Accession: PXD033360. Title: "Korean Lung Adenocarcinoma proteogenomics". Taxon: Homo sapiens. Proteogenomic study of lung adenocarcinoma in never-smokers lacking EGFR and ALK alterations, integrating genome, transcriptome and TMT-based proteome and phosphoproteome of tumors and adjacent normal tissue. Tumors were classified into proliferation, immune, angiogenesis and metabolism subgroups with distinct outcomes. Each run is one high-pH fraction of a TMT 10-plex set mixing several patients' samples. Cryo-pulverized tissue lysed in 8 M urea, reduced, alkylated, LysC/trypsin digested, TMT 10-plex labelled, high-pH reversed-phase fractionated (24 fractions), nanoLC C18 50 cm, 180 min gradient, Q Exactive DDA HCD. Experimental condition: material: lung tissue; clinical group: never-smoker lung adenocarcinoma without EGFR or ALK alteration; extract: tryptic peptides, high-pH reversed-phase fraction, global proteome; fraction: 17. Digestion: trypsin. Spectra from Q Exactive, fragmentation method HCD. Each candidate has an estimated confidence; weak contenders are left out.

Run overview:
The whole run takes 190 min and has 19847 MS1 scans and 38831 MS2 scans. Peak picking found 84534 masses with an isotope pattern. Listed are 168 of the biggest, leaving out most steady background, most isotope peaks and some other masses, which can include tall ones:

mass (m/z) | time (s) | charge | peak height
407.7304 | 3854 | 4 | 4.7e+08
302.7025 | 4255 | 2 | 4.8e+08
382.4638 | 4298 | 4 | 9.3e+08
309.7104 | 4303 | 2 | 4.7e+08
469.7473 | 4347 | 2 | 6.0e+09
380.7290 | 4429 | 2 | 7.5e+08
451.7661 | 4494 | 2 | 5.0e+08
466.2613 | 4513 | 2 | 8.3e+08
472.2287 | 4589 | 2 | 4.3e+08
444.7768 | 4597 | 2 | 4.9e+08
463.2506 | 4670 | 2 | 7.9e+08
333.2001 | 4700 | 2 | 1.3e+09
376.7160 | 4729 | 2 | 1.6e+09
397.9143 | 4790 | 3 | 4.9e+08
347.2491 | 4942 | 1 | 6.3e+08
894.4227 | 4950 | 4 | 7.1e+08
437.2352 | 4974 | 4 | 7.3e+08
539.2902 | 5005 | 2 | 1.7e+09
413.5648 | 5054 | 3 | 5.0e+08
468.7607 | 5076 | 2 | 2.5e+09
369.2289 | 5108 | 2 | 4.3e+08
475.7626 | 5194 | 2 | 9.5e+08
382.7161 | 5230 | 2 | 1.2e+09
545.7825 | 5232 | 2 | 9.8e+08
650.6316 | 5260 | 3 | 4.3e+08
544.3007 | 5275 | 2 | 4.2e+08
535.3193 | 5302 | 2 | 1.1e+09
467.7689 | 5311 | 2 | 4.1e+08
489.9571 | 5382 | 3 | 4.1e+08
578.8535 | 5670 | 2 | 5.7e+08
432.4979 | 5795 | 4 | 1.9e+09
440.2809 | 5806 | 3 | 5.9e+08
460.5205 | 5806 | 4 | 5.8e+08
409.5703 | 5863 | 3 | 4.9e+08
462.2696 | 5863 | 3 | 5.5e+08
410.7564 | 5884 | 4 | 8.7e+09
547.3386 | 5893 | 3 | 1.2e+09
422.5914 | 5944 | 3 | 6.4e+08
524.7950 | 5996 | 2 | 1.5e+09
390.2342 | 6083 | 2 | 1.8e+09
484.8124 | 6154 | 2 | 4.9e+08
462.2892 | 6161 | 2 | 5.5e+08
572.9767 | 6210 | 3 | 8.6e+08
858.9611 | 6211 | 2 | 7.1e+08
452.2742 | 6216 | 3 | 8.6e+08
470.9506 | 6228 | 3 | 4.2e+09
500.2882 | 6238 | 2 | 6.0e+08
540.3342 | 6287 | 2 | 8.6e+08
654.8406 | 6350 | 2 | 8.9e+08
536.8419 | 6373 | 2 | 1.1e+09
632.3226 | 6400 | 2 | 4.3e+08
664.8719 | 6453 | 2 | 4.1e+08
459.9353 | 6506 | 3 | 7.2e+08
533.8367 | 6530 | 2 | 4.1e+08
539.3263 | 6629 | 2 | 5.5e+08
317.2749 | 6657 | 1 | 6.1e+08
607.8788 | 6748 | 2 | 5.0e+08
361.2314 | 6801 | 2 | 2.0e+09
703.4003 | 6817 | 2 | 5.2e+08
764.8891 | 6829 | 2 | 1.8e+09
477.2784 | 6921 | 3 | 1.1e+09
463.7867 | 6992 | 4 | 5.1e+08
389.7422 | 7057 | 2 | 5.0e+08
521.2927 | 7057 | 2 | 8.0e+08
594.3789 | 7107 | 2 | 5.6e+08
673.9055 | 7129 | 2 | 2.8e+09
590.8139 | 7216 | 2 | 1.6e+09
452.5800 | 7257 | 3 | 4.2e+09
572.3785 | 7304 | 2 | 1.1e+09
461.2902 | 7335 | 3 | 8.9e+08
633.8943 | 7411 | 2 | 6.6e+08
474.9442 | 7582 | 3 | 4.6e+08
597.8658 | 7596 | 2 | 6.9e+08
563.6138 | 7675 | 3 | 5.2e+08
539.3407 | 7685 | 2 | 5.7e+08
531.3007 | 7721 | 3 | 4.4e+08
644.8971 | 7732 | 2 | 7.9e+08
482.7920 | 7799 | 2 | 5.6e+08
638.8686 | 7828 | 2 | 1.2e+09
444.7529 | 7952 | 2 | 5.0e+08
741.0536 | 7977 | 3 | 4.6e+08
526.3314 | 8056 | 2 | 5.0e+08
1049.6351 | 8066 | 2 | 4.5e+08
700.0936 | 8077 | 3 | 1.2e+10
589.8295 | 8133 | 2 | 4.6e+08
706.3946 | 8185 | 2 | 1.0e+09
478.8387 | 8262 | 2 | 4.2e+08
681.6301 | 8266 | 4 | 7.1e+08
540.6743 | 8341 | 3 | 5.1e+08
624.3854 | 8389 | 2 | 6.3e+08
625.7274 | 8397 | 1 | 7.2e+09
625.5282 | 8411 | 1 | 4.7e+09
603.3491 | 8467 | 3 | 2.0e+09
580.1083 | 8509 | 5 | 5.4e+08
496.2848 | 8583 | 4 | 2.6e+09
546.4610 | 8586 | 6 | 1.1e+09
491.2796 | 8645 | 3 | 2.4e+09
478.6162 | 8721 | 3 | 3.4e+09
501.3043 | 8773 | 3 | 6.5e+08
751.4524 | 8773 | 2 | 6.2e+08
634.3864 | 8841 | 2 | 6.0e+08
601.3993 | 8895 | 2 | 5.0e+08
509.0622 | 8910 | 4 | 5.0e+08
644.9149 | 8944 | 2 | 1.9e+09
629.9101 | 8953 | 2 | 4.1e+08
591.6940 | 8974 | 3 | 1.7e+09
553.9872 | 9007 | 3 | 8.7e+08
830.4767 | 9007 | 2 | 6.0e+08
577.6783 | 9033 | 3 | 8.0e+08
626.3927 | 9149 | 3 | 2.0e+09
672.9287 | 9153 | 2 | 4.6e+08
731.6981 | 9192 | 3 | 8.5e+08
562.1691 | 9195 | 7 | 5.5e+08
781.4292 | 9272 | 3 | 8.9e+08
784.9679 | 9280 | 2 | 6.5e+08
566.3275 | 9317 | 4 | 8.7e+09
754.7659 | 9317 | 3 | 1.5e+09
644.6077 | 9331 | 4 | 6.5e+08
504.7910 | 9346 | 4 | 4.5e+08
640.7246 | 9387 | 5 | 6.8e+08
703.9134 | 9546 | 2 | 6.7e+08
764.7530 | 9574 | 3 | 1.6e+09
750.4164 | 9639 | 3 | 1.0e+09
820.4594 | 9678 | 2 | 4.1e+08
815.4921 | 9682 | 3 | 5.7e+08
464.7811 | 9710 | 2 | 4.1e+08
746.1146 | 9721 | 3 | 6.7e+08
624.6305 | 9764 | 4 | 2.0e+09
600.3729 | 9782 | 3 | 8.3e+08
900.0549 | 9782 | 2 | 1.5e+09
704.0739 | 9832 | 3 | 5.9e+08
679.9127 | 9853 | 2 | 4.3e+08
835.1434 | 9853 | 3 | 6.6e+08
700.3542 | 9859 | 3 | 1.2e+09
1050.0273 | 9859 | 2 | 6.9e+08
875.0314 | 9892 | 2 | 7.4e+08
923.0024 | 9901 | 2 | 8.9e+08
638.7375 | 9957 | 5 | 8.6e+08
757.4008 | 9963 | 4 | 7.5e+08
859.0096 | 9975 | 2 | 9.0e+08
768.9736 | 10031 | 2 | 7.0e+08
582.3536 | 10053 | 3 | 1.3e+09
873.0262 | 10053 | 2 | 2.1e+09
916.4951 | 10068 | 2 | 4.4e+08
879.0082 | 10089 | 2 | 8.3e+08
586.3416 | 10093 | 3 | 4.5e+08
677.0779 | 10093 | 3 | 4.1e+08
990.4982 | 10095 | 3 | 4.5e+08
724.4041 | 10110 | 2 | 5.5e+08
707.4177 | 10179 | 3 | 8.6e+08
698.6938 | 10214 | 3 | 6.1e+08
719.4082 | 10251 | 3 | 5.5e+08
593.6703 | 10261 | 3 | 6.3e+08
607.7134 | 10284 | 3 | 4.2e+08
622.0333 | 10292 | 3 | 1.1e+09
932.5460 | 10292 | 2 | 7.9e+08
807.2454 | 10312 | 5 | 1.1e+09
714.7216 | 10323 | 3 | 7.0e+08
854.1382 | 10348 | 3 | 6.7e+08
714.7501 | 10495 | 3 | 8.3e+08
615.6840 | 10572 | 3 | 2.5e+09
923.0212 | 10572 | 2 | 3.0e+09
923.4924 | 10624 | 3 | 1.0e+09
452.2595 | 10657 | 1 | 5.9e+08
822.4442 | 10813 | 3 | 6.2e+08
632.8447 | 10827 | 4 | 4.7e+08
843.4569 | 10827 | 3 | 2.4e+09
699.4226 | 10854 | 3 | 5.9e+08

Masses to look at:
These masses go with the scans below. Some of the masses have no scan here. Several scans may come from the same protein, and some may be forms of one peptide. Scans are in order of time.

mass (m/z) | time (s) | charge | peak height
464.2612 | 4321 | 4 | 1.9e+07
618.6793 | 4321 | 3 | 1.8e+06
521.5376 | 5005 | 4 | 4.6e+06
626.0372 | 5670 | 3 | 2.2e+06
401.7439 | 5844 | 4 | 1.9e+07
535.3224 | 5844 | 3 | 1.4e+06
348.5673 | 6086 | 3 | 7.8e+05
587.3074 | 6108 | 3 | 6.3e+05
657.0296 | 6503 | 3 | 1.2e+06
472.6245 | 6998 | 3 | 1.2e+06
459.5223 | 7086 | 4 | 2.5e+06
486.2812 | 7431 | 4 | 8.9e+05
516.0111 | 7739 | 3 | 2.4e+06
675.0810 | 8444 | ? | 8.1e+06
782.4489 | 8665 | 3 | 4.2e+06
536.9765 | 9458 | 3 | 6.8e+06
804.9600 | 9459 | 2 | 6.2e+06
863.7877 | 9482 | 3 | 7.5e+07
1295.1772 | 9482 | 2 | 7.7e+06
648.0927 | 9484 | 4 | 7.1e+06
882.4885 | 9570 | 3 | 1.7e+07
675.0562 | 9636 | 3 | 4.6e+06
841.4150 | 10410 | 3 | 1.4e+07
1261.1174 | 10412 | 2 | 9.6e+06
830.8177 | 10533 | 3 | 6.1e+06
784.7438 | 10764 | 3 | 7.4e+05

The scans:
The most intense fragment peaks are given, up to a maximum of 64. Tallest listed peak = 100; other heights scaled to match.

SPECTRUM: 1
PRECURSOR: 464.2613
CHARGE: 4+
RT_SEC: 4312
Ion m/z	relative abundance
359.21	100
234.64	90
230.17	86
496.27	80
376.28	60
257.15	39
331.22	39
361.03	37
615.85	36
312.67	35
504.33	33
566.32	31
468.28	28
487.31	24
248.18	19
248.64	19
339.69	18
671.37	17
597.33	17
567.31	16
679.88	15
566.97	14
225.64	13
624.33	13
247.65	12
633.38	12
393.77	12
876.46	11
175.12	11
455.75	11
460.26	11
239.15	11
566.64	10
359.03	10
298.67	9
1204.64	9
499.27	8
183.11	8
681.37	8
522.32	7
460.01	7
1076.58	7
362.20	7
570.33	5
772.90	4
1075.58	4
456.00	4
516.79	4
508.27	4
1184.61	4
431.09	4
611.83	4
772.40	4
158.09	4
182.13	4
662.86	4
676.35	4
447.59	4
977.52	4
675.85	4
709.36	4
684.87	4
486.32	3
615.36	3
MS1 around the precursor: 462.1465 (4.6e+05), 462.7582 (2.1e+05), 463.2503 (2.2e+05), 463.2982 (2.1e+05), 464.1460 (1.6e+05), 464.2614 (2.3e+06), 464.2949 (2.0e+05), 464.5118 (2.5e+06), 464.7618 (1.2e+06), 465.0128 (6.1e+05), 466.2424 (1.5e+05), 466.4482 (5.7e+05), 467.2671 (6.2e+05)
Interpreted peaks:
230.17,cleaved tag
248.64,b2 2+
312.67,b3 2+
331.22,a1
359.21,b1
362.20,b4 2+
376.28,y1
460.01,precursor-NH3 4+
460.26,precursor-NH3 4+ M+1
468.28,a2
486.32,y2-H2O
487.31,y2-NH3
496.27,b2
499.27,internal VRNE
504.33,y2
508.27,y6-NH3 2+
516.79,y6 2+
566.32,y7 2+
615.36,y3-H2O
615.85,y8 2+
624.33,b3
633.38,y3
671.37,y9-NH3 2+
675.85,b9 2+
676.35,b9 2+ M+1
679.88,y9 2+
876.46,y5
1075.58,b7-NH3
1204.64,b8-NH3
Best match: [+229.1629]-EHQVVRNEEQK[+229.1629]
ID confidence: secure
Next best: none in contention
Source protein: Pinin (PNN, Q9H307)

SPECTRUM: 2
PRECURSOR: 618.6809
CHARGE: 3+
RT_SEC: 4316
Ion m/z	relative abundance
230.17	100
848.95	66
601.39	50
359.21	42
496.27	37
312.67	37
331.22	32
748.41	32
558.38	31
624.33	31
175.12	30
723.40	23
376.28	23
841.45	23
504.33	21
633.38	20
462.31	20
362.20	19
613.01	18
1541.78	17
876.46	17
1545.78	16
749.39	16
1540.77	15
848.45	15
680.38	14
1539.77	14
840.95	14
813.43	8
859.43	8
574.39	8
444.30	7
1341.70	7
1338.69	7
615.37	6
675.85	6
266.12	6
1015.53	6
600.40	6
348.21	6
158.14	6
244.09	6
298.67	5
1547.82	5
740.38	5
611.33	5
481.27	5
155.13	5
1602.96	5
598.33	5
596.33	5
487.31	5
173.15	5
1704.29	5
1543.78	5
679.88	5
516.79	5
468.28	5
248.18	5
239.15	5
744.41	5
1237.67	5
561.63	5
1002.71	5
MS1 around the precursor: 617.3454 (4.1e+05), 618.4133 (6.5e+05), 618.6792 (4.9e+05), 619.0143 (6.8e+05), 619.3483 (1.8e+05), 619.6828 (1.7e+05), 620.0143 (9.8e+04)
Same neutral mass as scan 1, in a different charge state and at about the same time. The peaks in common include scan 1's b4 2+, b9 2+, y1, y2, y3, y5, y6 2+ and y9 2+.
Interpreted peaks:
230.17,cleaved tag
244.09,internal NE
266.12,internal HQ
312.67,b3 2+
331.22,a1
359.21,b1
362.20,b4 2+
376.28,y1
468.28,a2
481.27,b6-NH3 2+
487.31,y2-NH3
496.27,b2
504.33,y2
516.79,y6 2+
596.33,a3
611.33,b8 2+
613.01,precursor-NH3 3+
615.37,y3-H2O
624.33,b3
633.38,y3
675.85,b9 2+
679.88,y9 2+
723.40,b4
744.41,y4-H2O
748.41,y10 2+
859.43,y5-NH3
876.46,y5
1015.53,y6-NH3
Best match: [+229.1629]-EHQVVRNEEQK[+229.1629]
ID confidence: secure
Next best: none in contention
Source protein: Pinin (PNN, Q9H307)

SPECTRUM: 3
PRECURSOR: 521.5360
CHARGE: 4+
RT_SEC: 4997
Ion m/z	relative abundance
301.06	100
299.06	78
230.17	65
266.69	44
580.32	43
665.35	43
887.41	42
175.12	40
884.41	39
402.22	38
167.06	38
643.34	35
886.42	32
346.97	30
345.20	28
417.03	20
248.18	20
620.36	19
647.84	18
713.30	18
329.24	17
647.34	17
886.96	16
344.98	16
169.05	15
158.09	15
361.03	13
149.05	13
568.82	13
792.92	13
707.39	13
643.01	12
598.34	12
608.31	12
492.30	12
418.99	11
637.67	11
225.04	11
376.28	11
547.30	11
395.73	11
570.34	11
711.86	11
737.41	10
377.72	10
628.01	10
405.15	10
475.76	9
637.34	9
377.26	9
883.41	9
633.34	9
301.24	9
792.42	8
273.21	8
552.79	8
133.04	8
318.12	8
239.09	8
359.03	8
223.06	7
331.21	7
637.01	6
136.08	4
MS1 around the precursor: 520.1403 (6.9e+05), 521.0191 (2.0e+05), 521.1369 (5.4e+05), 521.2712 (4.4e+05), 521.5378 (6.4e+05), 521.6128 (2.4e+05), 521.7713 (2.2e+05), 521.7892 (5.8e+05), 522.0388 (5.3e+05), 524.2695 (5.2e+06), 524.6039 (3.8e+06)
Interpreted peaks:
158.09,y1-NH3
175.12,y1
230.17,cleaved tag
266.69,y2 2+
331.21,y3 2+
345.20,b1
377.72,b5 2+
395.73,y4 2+
402.22,b2
547.30,b8 2+
552.79,y7 2+
570.34,a4
580.32,y13 3+
598.34,b4
608.31,y8-NH3 2+
637.01,b13 3+
637.34,b13 3+ M+1
647.34,b10 2+
665.35,y9 2+
711.86,b11 2+
737.41,b5-NH3
Best match: [+229.1629]-DGPVRPQNAEEEK[+229.1629]R
ID confidence: secure
Next best: none in contention
Source protein: Zinc transporter SLC39A7 (SLC39A7, Q92504)

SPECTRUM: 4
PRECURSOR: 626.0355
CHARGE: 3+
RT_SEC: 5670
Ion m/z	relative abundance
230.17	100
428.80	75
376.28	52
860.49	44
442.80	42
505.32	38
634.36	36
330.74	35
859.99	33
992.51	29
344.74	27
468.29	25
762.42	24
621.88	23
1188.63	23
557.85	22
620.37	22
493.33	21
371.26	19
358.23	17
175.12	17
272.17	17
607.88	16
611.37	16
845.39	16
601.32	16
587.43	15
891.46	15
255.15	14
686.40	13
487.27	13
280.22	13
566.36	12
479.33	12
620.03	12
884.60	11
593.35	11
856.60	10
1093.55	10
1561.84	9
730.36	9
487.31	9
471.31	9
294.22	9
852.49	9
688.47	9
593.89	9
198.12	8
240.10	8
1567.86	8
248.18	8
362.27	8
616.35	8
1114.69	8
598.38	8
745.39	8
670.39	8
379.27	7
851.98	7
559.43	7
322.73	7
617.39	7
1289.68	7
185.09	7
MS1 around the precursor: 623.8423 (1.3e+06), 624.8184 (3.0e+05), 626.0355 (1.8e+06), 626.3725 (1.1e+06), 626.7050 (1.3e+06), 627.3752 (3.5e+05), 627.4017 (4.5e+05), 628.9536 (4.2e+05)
Interpreted peaks:
230.17,cleaved tag
294.22,b1 2+
344.74,b2 2+
376.28,y1
442.80,b4 2+
487.31,y2-H2O
493.33,b5 2+
505.32,y2
557.85,b6 2+
559.43,a1
587.43,b1
616.35,y3-H2O
620.03,precursor-H2O 3+
620.37,precursor-NH3 3+
621.88,b7 2+
634.36,y3
686.40,b8 2+
688.47,b2
745.39,y4-NH3
762.42,y4
856.60,a4
884.60,b4
891.46,y5
992.51,y6
1114.69,b6
1188.63,y8
1289.68,y9
Best match: [+229.1629]-K[+229.1629]TPVTEQEEK[+229.1629]
ID confidence: secure
Next best: none in contention
Source protein: Sister chromatid cohesion protein PDS5 homolog B (PDS5B, Q9NTI5)

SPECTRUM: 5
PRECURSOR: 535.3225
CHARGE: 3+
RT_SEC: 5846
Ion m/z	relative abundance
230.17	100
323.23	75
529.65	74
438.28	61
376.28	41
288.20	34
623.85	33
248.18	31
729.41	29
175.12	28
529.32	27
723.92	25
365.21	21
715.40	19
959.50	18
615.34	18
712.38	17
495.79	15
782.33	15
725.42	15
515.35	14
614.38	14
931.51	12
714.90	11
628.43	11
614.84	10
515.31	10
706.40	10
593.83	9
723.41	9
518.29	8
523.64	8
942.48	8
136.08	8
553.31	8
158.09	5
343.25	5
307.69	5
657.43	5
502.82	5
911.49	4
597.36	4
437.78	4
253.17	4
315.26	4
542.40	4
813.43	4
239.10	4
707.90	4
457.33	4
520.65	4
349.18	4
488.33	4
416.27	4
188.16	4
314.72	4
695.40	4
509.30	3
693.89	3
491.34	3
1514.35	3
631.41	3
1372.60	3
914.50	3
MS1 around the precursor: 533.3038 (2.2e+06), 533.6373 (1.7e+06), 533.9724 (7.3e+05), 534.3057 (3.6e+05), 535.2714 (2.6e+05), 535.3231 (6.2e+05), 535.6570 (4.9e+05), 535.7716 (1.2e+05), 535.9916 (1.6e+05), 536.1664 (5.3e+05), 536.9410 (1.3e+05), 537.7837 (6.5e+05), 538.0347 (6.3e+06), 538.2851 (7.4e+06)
Interpreted peaks:
230.17,cleaved tag
307.69,b3 2+
314.72,y3-NH3 2+
315.26,a1
323.23,y3 2+
343.25,b1
365.21,b4 2+
376.28,y1
438.28,y5 2+
495.79,y6 2+
515.35,y2-NH3
529.32,precursor-H2O 3+
529.65,precursor-NH3 3+
553.31,y7 2+
597.36,b3-NH3
614.38,b3
614.84,b8 2+
628.43,y3-NH3
712.38,b4-NH3
729.41,b4
813.43,b5-NH3
931.51,a6
942.48,b6-NH3
959.50,b6
Best match: [+229.1629]-LRDDTELRK[+229.1629]
ID confidence: secure
Next best: none in contention
Source protein: Fumarylacetoacetase (FAH, P16930)

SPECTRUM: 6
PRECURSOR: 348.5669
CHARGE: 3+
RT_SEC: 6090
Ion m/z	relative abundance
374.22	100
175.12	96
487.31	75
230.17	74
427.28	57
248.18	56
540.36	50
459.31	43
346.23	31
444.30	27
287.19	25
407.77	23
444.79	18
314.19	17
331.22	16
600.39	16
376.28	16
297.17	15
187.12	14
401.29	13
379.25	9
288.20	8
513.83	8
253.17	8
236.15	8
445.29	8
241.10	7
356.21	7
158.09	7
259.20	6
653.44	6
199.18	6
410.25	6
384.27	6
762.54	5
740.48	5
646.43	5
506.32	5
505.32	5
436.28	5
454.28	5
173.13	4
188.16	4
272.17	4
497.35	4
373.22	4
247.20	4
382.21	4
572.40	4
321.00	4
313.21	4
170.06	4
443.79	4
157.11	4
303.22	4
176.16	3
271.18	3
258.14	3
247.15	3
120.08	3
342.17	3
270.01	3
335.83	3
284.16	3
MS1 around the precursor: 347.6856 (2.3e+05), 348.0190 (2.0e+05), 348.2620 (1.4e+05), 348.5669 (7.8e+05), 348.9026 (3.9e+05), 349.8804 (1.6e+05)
Interpreted peaks:
157.11,y1-H2O
158.09,y1-NH3
175.12,y1
230.17,cleaved tag
259.20,a1
287.19,b1
313.21,y2-H2O
314.19,y2-NH3
331.22,y2
346.23,a2
356.21,b2-H2O
374.22,b2
379.25,y6 2+
427.28,y3-NH3
459.31,a3
487.31,b3
540.36,y4-NH3
572.40,a4
600.39,b4
653.44,y5-NH3
740.48,y6-NH3
Best match: [+229.1629]-GSLLLRR
ID confidence: probable
Next best: none in contention
Source protein: Pinin (PNN, Q9H307)

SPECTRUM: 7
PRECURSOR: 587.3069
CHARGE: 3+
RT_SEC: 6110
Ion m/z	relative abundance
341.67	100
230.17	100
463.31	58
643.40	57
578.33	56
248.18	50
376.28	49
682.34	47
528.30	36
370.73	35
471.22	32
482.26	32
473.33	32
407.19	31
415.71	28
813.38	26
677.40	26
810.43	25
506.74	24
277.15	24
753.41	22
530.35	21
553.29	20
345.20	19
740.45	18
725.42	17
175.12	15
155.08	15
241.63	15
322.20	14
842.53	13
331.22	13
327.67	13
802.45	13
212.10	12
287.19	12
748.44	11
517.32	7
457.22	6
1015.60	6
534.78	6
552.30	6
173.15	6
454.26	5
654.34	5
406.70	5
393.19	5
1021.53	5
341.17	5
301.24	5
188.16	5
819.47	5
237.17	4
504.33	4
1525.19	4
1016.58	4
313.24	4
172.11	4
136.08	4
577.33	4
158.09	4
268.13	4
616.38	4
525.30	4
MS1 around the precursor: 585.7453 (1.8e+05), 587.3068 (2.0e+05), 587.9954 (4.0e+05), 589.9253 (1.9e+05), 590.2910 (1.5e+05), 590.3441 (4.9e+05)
Interpreted peaks:
230.17,cleaved tag
241.63,b2 2+
277.15,b3 2+
341.67,b4 2+
345.20,b1
376.28,y1
407.19,b5 2+
454.26,a2
463.31,y2
471.22,b6 2+
482.26,b2
506.74,b7 2+
525.30,a3
553.29,b3
578.33,y3
654.34,a4
677.40,y4
682.34,b4
748.44,y5
802.45,y6-NH3
813.38,b5
819.47,y6
Best match: [+229.1629]-DHAEMQAAVDSK[+229.1629]
ID confidence: secure
Next best: none in contention
Source protein: Disabled homolog 2-interacting protein (DAB2IP, Q5VWQ8)

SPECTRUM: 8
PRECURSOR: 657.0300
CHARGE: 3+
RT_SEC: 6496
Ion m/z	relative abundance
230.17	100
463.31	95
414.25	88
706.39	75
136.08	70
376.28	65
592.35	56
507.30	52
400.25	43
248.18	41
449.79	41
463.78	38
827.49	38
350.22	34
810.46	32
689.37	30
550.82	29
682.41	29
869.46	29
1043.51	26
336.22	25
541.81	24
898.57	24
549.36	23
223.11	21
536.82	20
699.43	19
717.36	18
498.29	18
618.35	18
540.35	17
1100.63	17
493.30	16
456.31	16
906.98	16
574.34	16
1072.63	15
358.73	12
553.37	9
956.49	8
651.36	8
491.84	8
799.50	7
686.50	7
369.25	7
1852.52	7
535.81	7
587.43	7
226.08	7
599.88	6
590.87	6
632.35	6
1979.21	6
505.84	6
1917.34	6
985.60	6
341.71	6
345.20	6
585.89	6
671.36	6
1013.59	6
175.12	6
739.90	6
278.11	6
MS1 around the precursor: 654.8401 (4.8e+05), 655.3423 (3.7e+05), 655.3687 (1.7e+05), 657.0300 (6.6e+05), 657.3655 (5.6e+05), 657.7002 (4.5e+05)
Interpreted peaks:
136.08,immonium Y
230.17,cleaved tag
278.11,internal YN
341.71,b4-NH3 2+
350.22,b4 2+
376.28,y1
414.25,b5 2+
463.31,y2
463.78,b6 2+
498.29,b7-H2O 2+
507.30,b7 2+
541.81,b8-H2O 2+
550.82,b8 2+
553.37,b3-NH3
574.34,y3-H2O
592.35,y3
632.35,b9 2+
651.36,precursor-NH3 3+
682.41,b4-NH3
689.37,b10 2+
699.43,b4
706.39,y4
799.50,a5
810.46,b5-NH3
827.49,b5
869.46,y5
956.49,y6
985.60,a7
1013.59,b7
1043.51,y7
1072.63,a8
1100.63,b8
Best match: [+229.1629]-RLAEQVSSYNESK[+229.1629]
ID confidence: secure
Next best: none in contention
Source protein: GPALPP motifs-containing protein 1 (GPALPP1, Q8IXQ4)

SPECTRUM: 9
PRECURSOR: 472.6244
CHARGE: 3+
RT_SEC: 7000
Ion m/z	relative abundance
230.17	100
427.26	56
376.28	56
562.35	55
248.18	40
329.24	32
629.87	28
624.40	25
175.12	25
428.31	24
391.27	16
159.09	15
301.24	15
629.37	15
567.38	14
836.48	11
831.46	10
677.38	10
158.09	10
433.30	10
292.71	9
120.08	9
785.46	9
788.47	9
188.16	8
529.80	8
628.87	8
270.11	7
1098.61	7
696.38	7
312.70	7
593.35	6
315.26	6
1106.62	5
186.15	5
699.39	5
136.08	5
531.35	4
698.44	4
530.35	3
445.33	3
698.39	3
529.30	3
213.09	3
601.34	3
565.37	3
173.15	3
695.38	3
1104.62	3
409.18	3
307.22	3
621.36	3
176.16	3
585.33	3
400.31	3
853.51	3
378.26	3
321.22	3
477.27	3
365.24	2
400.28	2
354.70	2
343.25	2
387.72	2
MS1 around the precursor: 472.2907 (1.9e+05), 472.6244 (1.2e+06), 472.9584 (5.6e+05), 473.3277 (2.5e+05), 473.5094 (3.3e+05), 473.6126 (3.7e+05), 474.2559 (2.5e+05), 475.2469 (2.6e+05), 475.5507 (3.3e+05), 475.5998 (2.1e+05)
Interpreted peaks:
159.09,immonium W
213.09,internal PD
230.17,cleaved tag
270.11,internal GPD
292.71,b3 2+
301.24,a1
312.70,b4-NH3 2+
321.22,b4 2+
329.24,b1
376.28,y1
387.72,y4 2+
400.31,a2
427.26,b6 2+
428.31,b2
562.35,y2
567.38,b3-NH3
624.40,b4-NH3
677.38,y3
831.46,y5
836.48,b6-NH3
853.51,b6
Best match: [+229.1629]-VVRGPDWK[+229.1629] as its M+1 isotope
ID confidence: secure
Next best: none in contention
Source protein: E3 ubiquitin-protein ligase MIB1 (MIB1, Q86YT6)

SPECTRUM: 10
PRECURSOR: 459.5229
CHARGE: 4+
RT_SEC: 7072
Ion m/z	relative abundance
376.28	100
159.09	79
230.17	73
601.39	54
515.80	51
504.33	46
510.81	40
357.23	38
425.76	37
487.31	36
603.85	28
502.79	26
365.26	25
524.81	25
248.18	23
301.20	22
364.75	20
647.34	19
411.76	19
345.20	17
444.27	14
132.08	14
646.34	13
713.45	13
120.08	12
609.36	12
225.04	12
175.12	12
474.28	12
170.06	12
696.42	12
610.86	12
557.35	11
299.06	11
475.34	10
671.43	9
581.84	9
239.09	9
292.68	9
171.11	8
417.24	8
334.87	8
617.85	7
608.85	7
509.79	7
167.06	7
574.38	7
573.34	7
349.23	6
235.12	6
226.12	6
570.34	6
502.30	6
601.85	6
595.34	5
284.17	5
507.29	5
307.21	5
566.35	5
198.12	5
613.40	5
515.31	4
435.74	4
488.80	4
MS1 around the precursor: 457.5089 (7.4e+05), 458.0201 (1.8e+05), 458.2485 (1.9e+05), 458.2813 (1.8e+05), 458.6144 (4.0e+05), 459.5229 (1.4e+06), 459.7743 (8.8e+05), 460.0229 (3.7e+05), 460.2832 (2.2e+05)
Interpreted peaks:
159.09,immonium W
198.12,internal PQ-CO
226.12,internal PQ
230.17,cleaved tag
235.12,internal HP
284.17,b5 3+
292.68,y3-NH3 2+
301.20,y3 2+
345.20,b1
357.23,b4 2+
376.28,y1
417.24,b5-NH3 2+
425.76,b5 2+
444.27,b2
474.28,b6 2+
487.31,y2-NH3
504.33,y2
515.80,b7-H2O 2+
524.81,b7 2+
557.35,b3
601.39,y3
617.85,b8 2+
696.42,b4-NH3
713.45,b4
Best match: [+229.1629]-DVLRHPTWPQK[+229.1629]
ID confidence: secure
Next best: none in contention
Source protein: Collagen alpha-1(XVIII) chain (COL18A1, P39060)

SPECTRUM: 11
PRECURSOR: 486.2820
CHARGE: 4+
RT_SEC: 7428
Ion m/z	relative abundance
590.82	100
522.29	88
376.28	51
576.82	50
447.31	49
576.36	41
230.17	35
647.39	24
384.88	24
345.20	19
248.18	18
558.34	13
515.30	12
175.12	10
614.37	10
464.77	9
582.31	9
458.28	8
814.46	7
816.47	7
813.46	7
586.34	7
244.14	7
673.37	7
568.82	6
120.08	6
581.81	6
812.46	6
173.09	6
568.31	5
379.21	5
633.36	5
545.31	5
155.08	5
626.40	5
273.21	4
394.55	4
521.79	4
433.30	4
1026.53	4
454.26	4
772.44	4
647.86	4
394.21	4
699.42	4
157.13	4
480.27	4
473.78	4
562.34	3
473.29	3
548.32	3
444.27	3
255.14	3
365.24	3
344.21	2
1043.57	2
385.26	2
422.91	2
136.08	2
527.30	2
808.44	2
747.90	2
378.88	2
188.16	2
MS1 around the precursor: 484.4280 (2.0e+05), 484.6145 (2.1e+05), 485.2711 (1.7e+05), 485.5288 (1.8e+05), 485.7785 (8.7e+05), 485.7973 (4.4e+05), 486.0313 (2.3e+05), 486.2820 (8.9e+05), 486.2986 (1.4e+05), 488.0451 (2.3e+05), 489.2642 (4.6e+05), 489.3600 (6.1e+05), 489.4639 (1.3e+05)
Interpreted peaks:
230.17,cleaved tag
345.20,b1
376.28,y1
394.21,b8 3+
394.55,b8 3+ M+1
447.31,y2
458.28,b2
464.77,b6 2+
522.29,b7 2+
527.30,b3-H2O
545.31,b3
558.34,y3-H2O
576.36,y3
581.81,b8-H2O 2+
582.31,b8-NH3 2+
590.82,b8 2+
647.39,y4
673.37,b4
772.44,b5
1043.57,b7
Best match: [+229.1629]-DLSQVRDHLAEAK[+229.1629] as its M+2 isotope
ID confidence: secure
Next best: none in contention
Source protein: A-kinase anchor protein 9 (AKAP9, Q99996)

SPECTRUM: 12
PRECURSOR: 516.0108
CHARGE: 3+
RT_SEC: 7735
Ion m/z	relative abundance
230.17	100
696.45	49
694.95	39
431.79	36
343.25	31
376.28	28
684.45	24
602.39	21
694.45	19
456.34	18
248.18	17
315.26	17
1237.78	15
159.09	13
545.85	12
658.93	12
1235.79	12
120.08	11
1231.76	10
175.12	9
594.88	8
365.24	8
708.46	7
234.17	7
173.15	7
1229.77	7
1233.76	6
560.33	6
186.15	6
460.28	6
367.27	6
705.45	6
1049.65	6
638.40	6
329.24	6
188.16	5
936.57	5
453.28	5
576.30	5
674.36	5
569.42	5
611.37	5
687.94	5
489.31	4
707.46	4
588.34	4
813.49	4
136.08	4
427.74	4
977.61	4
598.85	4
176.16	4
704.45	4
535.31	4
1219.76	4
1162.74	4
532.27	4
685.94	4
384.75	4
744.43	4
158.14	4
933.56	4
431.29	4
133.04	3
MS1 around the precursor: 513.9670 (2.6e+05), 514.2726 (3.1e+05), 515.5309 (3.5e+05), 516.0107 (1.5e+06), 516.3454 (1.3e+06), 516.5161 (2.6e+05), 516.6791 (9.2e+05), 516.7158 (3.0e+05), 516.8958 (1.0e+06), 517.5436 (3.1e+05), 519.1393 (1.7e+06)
Interpreted peaks:
230.17,cleaved tag
315.26,a1
343.25,b1
367.27,y2 2+
376.28,y1
431.79,y3 2+
456.34,b2
489.31,y4 2+
545.85,y5 2+
569.42,b3
602.39,y6 2+
684.45,b4
813.49,b5
977.61,y4
Best match: [+229.1629]-LIIDEK[+229.1629]K[+229.1629]
ID confidence: secure
Next best: none in contention
Source protein: Nuclear inhibitor of protein phosphatase 1 (PPP1R8, Q12972)

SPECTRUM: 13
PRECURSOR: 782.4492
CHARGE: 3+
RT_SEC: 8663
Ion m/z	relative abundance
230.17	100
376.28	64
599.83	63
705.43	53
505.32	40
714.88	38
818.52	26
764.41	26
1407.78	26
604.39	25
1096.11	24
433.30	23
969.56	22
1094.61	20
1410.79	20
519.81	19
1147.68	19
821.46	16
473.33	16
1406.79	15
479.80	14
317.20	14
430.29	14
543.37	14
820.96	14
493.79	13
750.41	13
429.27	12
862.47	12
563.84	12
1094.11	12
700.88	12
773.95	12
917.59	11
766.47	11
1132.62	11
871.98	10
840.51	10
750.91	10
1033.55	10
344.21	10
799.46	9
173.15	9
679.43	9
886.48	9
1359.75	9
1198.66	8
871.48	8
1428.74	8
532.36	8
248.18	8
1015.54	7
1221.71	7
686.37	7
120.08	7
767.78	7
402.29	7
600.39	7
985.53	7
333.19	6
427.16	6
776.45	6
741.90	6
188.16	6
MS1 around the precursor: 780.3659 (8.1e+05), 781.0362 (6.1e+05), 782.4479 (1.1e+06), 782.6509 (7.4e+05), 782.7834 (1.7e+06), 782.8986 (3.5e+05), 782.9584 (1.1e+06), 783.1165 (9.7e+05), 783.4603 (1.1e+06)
Interpreted peaks:
230.17,cleaved tag
317.20,b1
344.21,y4-H2O 2+
376.28,y1
402.29,a2
429.27,b6 2+
430.29,b2
493.79,b7 2+
505.32,y2
543.37,b3
599.83,b9 2+
600.39,b4
604.39,y3
705.43,y4
714.88,b11 2+
764.41,b12 2+
776.45,precursor-H2O 3+
818.52,y5
820.96,b13 2+
821.46,b13 2+ M+1
840.51,b6-NH3
862.47,b14-H2O 2+
871.48,b14 2+
871.98,b14 2+ M+1
917.59,y6
969.56,b7-NH3
985.53,b16 2+
1147.68,y8
1198.66,b9
1359.75,y10
1428.74,b11
Best match: [+229.1629]-SLLGTREPDTEVITVEK[+229.1629]
ID confidence: secure
Next best: none in contention
Source protein: Bcl-2-like protein 13 (BCL2L13, Q9BXK5)

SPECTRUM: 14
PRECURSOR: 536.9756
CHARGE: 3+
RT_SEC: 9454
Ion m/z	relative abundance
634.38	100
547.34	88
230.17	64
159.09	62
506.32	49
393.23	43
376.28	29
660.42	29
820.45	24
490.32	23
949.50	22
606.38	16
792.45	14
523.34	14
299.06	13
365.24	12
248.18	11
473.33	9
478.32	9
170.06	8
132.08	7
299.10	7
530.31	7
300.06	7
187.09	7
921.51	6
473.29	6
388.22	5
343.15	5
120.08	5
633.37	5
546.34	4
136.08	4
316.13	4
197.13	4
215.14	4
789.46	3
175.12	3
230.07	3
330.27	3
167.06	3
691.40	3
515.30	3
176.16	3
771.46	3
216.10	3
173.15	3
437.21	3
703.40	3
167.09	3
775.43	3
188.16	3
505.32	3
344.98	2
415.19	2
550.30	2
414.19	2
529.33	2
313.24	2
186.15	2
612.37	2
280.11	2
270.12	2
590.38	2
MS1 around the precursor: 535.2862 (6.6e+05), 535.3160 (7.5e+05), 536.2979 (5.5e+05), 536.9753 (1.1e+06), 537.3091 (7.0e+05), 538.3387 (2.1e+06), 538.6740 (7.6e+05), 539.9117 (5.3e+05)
Interpreted peaks:
136.08,immonium Y
159.09,immonium W
230.17,cleaved tag
316.13,internal WE
365.24,a1
376.28,y1
393.23,b1
473.29,y2-NH3
478.32,a2
490.32,y2
506.32,b2
529.33,y3-H2O
530.31,y3-NH3
547.34,y3
606.38,a3
634.38,b3
660.42,y4
771.46,y5-H2O
789.46,y5
792.45,a4
820.45,b4
921.51,a5
949.50,b5
Best match: [+229.1629]-YLQWEIGNK[+229.1629]
ID confidence: secure
Next best: none in contention
Source protein: tRNA methyltransferase 10 homolog C (TRMT10C, Q7L0Y3)

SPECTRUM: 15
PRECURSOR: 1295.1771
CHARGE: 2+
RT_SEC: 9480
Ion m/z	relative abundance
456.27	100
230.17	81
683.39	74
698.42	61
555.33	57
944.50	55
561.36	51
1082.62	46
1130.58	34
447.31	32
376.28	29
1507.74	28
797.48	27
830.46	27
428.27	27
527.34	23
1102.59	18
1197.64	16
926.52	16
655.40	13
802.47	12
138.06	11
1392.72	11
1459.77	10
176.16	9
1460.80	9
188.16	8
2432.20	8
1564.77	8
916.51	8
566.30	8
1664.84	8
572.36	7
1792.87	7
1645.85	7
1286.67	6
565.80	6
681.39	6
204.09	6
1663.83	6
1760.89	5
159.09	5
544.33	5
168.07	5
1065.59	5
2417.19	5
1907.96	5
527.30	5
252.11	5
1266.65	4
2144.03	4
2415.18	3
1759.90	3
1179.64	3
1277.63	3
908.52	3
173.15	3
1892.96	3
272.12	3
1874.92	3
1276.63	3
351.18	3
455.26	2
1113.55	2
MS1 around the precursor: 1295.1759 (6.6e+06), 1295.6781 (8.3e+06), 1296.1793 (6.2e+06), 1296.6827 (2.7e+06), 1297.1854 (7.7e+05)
Interpreted peaks:
159.09,immonium W
230.17,cleaved tag
252.11,internal HN
272.12,internal VDG
351.18,internal VHN
376.28,y1
428.27,a2
447.31,y2
456.27,b2
527.34,a3
544.33,y3-NH3
555.33,b3
561.36,y3
655.40,a4
681.39,y4-NH3
683.39,b4
698.42,y4
797.48,y5
802.47,a5
830.46,b5
908.52,y6-H2O
916.51,a6
926.52,y6
944.50,b6
1065.59,y8-NH3
1082.62,y8
1102.59,a7
1113.55,b7-NH3
1130.58,b7
1179.64,y9-H2O
1197.64,y9
1276.63,b8-NH3
1277.63,b8-NH3 M+1
1286.67,precursor-NH3 2+
1392.72,b9
1459.77,y11
1507.74,b10
1564.77,b11
1645.85,y12
1663.83,b12
1664.84,b12 M+1
1759.90,y13
1760.89,y13 M+1
1792.87,b13
1874.92,b14-NH3
Best match: [+229.1629]-PEVQFNWYVDGVEVHNAK[+229.1629]
ID confidence: secure
Next best: none in contention
Source protein: Immunoglobulin heavy constant gamma 2 (IGHG2, P01859) (or a close relative)

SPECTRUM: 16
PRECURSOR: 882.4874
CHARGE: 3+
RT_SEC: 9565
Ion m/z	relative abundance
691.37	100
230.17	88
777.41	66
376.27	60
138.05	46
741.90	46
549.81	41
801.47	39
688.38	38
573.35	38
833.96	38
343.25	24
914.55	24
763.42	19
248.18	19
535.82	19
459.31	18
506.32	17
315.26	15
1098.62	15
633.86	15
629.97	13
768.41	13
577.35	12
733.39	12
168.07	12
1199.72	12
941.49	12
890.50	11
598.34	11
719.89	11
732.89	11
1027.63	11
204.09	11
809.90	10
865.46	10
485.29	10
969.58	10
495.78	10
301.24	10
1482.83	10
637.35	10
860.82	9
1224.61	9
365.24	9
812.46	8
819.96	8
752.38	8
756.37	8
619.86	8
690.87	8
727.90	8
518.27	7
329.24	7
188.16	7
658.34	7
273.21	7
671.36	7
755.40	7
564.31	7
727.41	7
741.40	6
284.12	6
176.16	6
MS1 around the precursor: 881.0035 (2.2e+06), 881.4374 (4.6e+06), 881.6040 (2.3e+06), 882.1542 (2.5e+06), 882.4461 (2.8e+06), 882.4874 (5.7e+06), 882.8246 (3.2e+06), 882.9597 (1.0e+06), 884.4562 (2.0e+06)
Interpreted peaks: -
Best match: none found

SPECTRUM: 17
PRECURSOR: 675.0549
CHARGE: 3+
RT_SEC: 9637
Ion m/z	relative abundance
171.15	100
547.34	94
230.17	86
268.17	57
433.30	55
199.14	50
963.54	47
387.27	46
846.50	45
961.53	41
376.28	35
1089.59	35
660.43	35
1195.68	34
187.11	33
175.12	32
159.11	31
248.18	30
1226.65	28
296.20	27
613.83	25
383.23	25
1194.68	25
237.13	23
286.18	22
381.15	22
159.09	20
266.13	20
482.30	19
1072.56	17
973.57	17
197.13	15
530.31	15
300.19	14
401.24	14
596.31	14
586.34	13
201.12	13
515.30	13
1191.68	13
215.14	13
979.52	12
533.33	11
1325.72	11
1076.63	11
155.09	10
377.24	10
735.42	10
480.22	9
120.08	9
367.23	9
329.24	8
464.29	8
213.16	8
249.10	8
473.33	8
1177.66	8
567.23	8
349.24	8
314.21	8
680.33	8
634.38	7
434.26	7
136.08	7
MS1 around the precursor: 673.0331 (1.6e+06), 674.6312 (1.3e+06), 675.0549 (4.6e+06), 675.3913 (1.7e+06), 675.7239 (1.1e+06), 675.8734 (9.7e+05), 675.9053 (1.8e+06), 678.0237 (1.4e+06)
Interpreted peaks:
159.09,immonium W
159.11,internal VS-CO
171.15,a2
187.11,internal VS
197.13,internal LT-H2O
199.14,b2
201.12,internal TV
213.16,internal VL
215.14,internal LT
230.17,cleaved tag
237.13,internal VH
266.13,internal HQ
268.17,b3-H2O
286.18,b3
296.20,internal VLT-H2O
300.19,internal SVL
314.21,internal VLT
367.23,b4-H2O
376.28,y1
381.15,internal HQD
401.24,internal SVLT
433.30,y2
480.22,internal VHQD
530.31,y3-NH3
547.34,y3
567.23,internal HQDW
613.83,y8 2+
660.43,y4
846.50,y5
961.53,y6
1072.56,y7-NH3
1089.59,y7
1177.66,b11
1226.65,y8
1325.72,y9
Best match: VVSVLTVVHQDWLNGK[+229.1629]
ID confidence: secure
Next best: none in contention
Source protein: Immunoglobulin heavy constant gamma 2 (IGHG2, P01859)

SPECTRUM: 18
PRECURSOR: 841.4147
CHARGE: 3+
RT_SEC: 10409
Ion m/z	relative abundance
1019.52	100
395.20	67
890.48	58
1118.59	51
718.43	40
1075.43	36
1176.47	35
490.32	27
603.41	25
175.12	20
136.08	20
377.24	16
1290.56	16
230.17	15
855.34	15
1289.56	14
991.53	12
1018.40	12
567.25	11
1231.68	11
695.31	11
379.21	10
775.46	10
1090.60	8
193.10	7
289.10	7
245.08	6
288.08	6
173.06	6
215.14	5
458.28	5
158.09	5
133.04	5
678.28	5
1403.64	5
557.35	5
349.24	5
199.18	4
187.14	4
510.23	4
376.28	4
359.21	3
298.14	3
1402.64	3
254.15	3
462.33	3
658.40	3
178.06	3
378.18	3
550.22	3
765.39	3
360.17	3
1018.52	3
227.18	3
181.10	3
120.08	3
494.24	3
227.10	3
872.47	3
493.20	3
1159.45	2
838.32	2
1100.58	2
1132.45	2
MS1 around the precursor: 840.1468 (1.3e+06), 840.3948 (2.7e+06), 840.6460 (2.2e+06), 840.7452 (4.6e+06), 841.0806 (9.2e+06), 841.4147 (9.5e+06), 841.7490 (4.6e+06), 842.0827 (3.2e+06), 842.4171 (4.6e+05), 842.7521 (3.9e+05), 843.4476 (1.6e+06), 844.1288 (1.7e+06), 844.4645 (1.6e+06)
Interpreted peaks:
120.08,immonium F
133.04,immonium C(cam)
136.08,immonium Y
158.09,y1-NH3
173.06,internal DG
175.12,y1
187.14,internal IT-CO
199.18,internal LL-CO
215.14,internal IT
227.18,internal LL
230.17,cleaved tag
245.08,internal DE
288.08,internal DGD
289.10,internal C[+57.0215]Q
349.24,a1
377.24,b1
378.18,y3-NH3
395.20,y3
462.33,a2
490.32,b2
493.20,y4-NH3
510.23,y4
550.22,y5-NH3
567.25,y5
603.41,b3
678.28,y6-NH3
695.31,y6
718.43,b4
775.46,b5
838.32,y7-NH3
855.34,y7
872.47,b6-H2O
890.48,b6
991.53,a7
1018.40,y8
1019.52,b7
1075.43,y9
1090.60,a8
1100.58,b8-H2O
1118.59,b8
1159.45,y10-NH3
1176.47,y10
1231.68,b9
1289.56,y11
1290.56,y11 M+1
1402.64,y12
1403.64,y12 M+1
Best match: [+229.1629]-FLLDGDEVIITGYC[+57.0215]QGDGYR as its M+2 isotope
ID confidence: secure
Next best: none in contention
Source protein: Fumarylacetoacetase (FAH, P16930)

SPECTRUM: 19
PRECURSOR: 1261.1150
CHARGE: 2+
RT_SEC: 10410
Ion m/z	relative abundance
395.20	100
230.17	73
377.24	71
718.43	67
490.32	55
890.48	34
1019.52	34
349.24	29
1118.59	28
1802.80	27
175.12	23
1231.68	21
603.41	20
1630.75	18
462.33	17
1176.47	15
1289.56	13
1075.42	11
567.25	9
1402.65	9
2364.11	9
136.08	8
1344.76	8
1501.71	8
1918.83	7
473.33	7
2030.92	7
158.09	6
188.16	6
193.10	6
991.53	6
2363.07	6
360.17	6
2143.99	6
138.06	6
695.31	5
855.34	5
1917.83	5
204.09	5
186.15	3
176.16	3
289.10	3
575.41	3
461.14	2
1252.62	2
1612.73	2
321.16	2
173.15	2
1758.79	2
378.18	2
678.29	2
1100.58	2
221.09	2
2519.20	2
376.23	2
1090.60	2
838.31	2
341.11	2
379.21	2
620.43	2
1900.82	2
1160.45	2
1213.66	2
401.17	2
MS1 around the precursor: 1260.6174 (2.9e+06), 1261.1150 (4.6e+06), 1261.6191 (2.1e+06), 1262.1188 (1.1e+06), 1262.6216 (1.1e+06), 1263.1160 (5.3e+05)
Interpreted peaks:
136.08,immonium Y
158.09,y1-NH3
175.12,y1
193.10,internal GY-CO
221.09,internal GY
230.17,cleaved tag
289.10,internal C[+57.0215]Q
321.16,y2-NH3
349.24,a1
377.24,b1
378.18,y3-NH3
395.20,y3
401.17,internal LDGD
461.14,internal C[+57.0215]QGD
462.33,a2
490.32,b2
567.25,y5
575.41,a3
603.41,b3
678.29,y6-NH3
695.31,y6
718.43,b4
838.31,y7-NH3
855.34,y7
890.48,b6
991.53,a7
1019.52,b7
1075.42,y9
1090.60,a8
1100.58,b8-H2O
1118.59,b8
1176.47,y10
1213.66,b9-H2O
1231.68,b9
1289.56,y11
1344.76,b10
1402.65,y12
1501.71,y13
1612.73,y14-H2O
1630.75,y14
1802.80,y16
1900.82,y17-NH3
1917.83,y17
1918.83,y17 M+1
2030.92,y18
2143.99,y19
Best match: [+229.1629]-FLLDGDEVIITGYC[+57.0215]QGDGYR as its M+1 isotope
ID confidence: secure
Next best: none in contention
Source protein: Fumarylacetoacetase (FAH, P16930)

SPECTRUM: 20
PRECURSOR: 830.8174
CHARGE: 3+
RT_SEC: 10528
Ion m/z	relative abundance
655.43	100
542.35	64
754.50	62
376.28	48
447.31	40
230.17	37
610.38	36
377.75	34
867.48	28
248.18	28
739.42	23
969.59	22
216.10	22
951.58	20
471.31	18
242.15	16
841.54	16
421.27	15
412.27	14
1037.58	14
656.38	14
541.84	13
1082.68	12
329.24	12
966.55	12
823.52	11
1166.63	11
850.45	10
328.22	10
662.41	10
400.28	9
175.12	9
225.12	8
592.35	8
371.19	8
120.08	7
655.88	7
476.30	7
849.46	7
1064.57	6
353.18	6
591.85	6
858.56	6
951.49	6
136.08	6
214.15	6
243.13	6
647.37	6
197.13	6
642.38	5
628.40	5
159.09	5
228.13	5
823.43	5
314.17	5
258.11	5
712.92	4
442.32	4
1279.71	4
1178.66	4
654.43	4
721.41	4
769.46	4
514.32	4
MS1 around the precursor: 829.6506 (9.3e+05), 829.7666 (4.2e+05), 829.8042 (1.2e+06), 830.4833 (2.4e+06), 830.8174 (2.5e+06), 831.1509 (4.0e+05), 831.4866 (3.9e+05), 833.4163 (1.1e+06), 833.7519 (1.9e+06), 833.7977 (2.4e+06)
Interpreted peaks:
136.08,immonium Y
214.15,internal QI-CO
216.10,internal SQ
225.12,internal LE-H2O
228.13,internal VQ
230.17,cleaved tag
242.15,internal QI
243.13,internal LE
258.11,internal QE
314.17,internal LEA
329.24,b1
353.18,internal QLE-H2O
371.19,internal QLE
376.28,y1
400.28,b2
447.31,y2
471.31,b3
542.35,b4
610.38,y3
655.43,b5
721.41,y4-H2O
739.42,y4
754.50,b6
823.52,b7-H2O
841.54,b7
849.46,y5-H2O
850.45,y5-NH3
867.48,y5
951.58,b8-H2O
966.55,y6
969.59,b8
1037.58,y7
1082.68,b9
1166.63,y8
1279.71,y9
Best match: [+229.1629]-VAAALVSQIQLEAVQEYAK[+229.1629] as its M+1 isotope
ID confidence: secure
Next best: none in contention
Source protein: A-kinase anchor protein 9 (AKAP9, Q99996)

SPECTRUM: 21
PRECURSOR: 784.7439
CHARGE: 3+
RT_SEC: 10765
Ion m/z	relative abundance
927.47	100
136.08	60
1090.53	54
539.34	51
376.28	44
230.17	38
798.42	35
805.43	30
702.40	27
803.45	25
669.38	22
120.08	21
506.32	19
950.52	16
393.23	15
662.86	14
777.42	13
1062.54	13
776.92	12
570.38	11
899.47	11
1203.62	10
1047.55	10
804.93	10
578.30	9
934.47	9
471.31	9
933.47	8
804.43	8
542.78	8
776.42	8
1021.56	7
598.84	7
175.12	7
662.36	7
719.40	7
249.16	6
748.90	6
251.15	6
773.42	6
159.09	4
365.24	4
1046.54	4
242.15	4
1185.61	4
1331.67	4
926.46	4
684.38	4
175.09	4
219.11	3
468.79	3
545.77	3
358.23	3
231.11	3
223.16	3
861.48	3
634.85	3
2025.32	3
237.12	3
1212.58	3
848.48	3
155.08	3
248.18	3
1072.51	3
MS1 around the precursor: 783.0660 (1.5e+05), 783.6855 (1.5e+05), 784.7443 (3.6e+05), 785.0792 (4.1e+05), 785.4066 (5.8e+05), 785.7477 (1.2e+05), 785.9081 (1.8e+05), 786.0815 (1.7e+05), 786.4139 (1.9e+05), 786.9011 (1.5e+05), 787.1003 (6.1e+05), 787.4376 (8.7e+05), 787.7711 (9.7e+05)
Interpreted peaks:
120.08,immonium F
136.08,immonium Y
219.11,internal AF
230.17,cleaved tag
242.15,internal LQ
365.24,a1
376.28,y1
393.23,b1
506.32,b2
539.34,y2
669.38,b3
702.40,y3
798.42,b4
803.45,y4
899.47,a5
927.47,b5
950.52,y5
1021.56,y6
1062.54,a6
1072.51,b6-H2O
1090.53,b6
1185.61,b7-H2O
1203.62,b7
1331.67,b8
Best match: [+229.1629]-YLYEEYLQAFTYYK[+229.1629]
ID confidence: secure
Next best: none in contention
Source protein: ATP-binding cassette sub-family D member 3 (ABCD3, P28288)

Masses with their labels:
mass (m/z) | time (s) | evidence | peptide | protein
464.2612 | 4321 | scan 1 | [+229.1629]-EHQVVRNEEQK[+229.1629] | PNN
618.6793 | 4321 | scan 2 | [+229.1629]-EHQVVRNEEQK[+229.1629] | PNN
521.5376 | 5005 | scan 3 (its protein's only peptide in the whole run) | [+229.1629]-DGPVRPQNAEEEK[+229.1629]R | SLC39A7 (rests on one peptide)
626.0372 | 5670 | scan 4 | [+229.1629]-K[+229.1629]TPVTEQEEK[+229.1629] | PDS5B
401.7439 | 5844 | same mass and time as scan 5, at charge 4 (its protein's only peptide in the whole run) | [+229.1629]-LRDDTELRK[+229.1629] | FAH (rests on one peptide)
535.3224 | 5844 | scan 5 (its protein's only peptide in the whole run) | [+229.1629]-LRDDTELRK[+229.1629] | FAH (rests on one peptide)
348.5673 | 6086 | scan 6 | [+229.1629]-GSLLLRR | PNN
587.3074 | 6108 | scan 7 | [+229.1629]-DHAEMQAAVDSK[+229.1629] | DAB2IP
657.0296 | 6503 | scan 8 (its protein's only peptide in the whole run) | [+229.1629]-RLAEQVSSYNESK[+229.1629] | GPALPP1 (rests on one peptide)
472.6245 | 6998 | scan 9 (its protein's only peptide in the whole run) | [+229.1629]-VVRGPDWK[+229.1629] as its M+1 isotope | MIB1 (rests on one peptide)
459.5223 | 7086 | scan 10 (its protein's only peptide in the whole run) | [+229.1629]-DVLRHPTWPQK[+229.1629] | COL18A1 (rests on one peptide)
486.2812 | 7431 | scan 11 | [+229.1629]-DLSQVRDHLAEAK[+229.1629] as its M+2 isotope | AKAP9
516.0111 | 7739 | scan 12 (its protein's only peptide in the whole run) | [+229.1629]-LIIDEK[+229.1629]K[+229.1629] | PPP1R8 (rests on one peptide)
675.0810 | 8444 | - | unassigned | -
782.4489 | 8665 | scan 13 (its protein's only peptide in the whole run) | [+229.1629]-SLLGTREPDTEVITVEK[+229.1629] | BCL2L13 (rests on one peptide)
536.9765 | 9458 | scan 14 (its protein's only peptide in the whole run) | [+229.1629]-YLQWEIGNK[+229.1629] | TRMT10C (rests on one peptide)
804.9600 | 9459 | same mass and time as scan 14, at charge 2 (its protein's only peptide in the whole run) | [+229.1629]-YLQWEIGNK[+229.1629] | TRMT10C (rests on one peptide)
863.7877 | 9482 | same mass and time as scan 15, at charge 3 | [+229.1629]-PEVQFNWYVDGVEVHNAK[+229.1629] | IGHG2 (or a close relative)
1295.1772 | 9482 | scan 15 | [+229.1629]-PEVQFNWYVDGVEVHNAK[+229.1629] | IGHG2 (or a close relative)
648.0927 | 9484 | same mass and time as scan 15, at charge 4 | [+229.1629]-PEVQFNWYVDGVEVHNAK[+229.1629] | IGHG2 (or a close relative)
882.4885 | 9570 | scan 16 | unassigned | -
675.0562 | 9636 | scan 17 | VVSVLTVVHQDWLNGK[+229.1629] | IGHG2
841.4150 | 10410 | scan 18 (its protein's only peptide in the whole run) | [+229.1629]-FLLDGDEVIITGYC[+57.0215]QGDGYR as its M+2 isotope | FAH (rests on one peptide)
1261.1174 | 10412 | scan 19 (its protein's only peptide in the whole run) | [+229.1629]-FLLDGDEVIITGYC[+57.0215]QGDGYR as its M+1 isotope | FAH (rests on one peptide)
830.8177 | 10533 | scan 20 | [+229.1629]-VAAALVSQIQLEAVQEYAK[+229.1629] as its M+1 isotope | AKAP9
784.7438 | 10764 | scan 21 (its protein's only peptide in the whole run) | [+229.1629]-YLYEEYLQAFTYYK[+229.1629] | ABCD3 (rests on one peptide)

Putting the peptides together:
- Scans 1, 2 and 6: 2 peptides of Pinin (PNN, Q9H307). These scans cover residues 57-63 and 294-304 of its 717 residues.
- Scans 5, 18 and 19: 2 peptides of Fumarylacetoacetase (FAH, P16930). These scans cover residues 96-104 and 383-402 of its 419 residues.
- Scans 11 and 20: 2 peptides of A-kinase anchor protein 9 (AKAP9, Q99996). These scans cover residues 2551-2569 and 2732-2744 of its 3907 residues.
- Scans 15 and 17: 2 peptides of Immunoglobulin heavy constant gamma 2 (IGHG2, P01859). These scans cover residues 150-167 and 181-196 of its 395 residues. 1 of the peptides could also come from a close relative.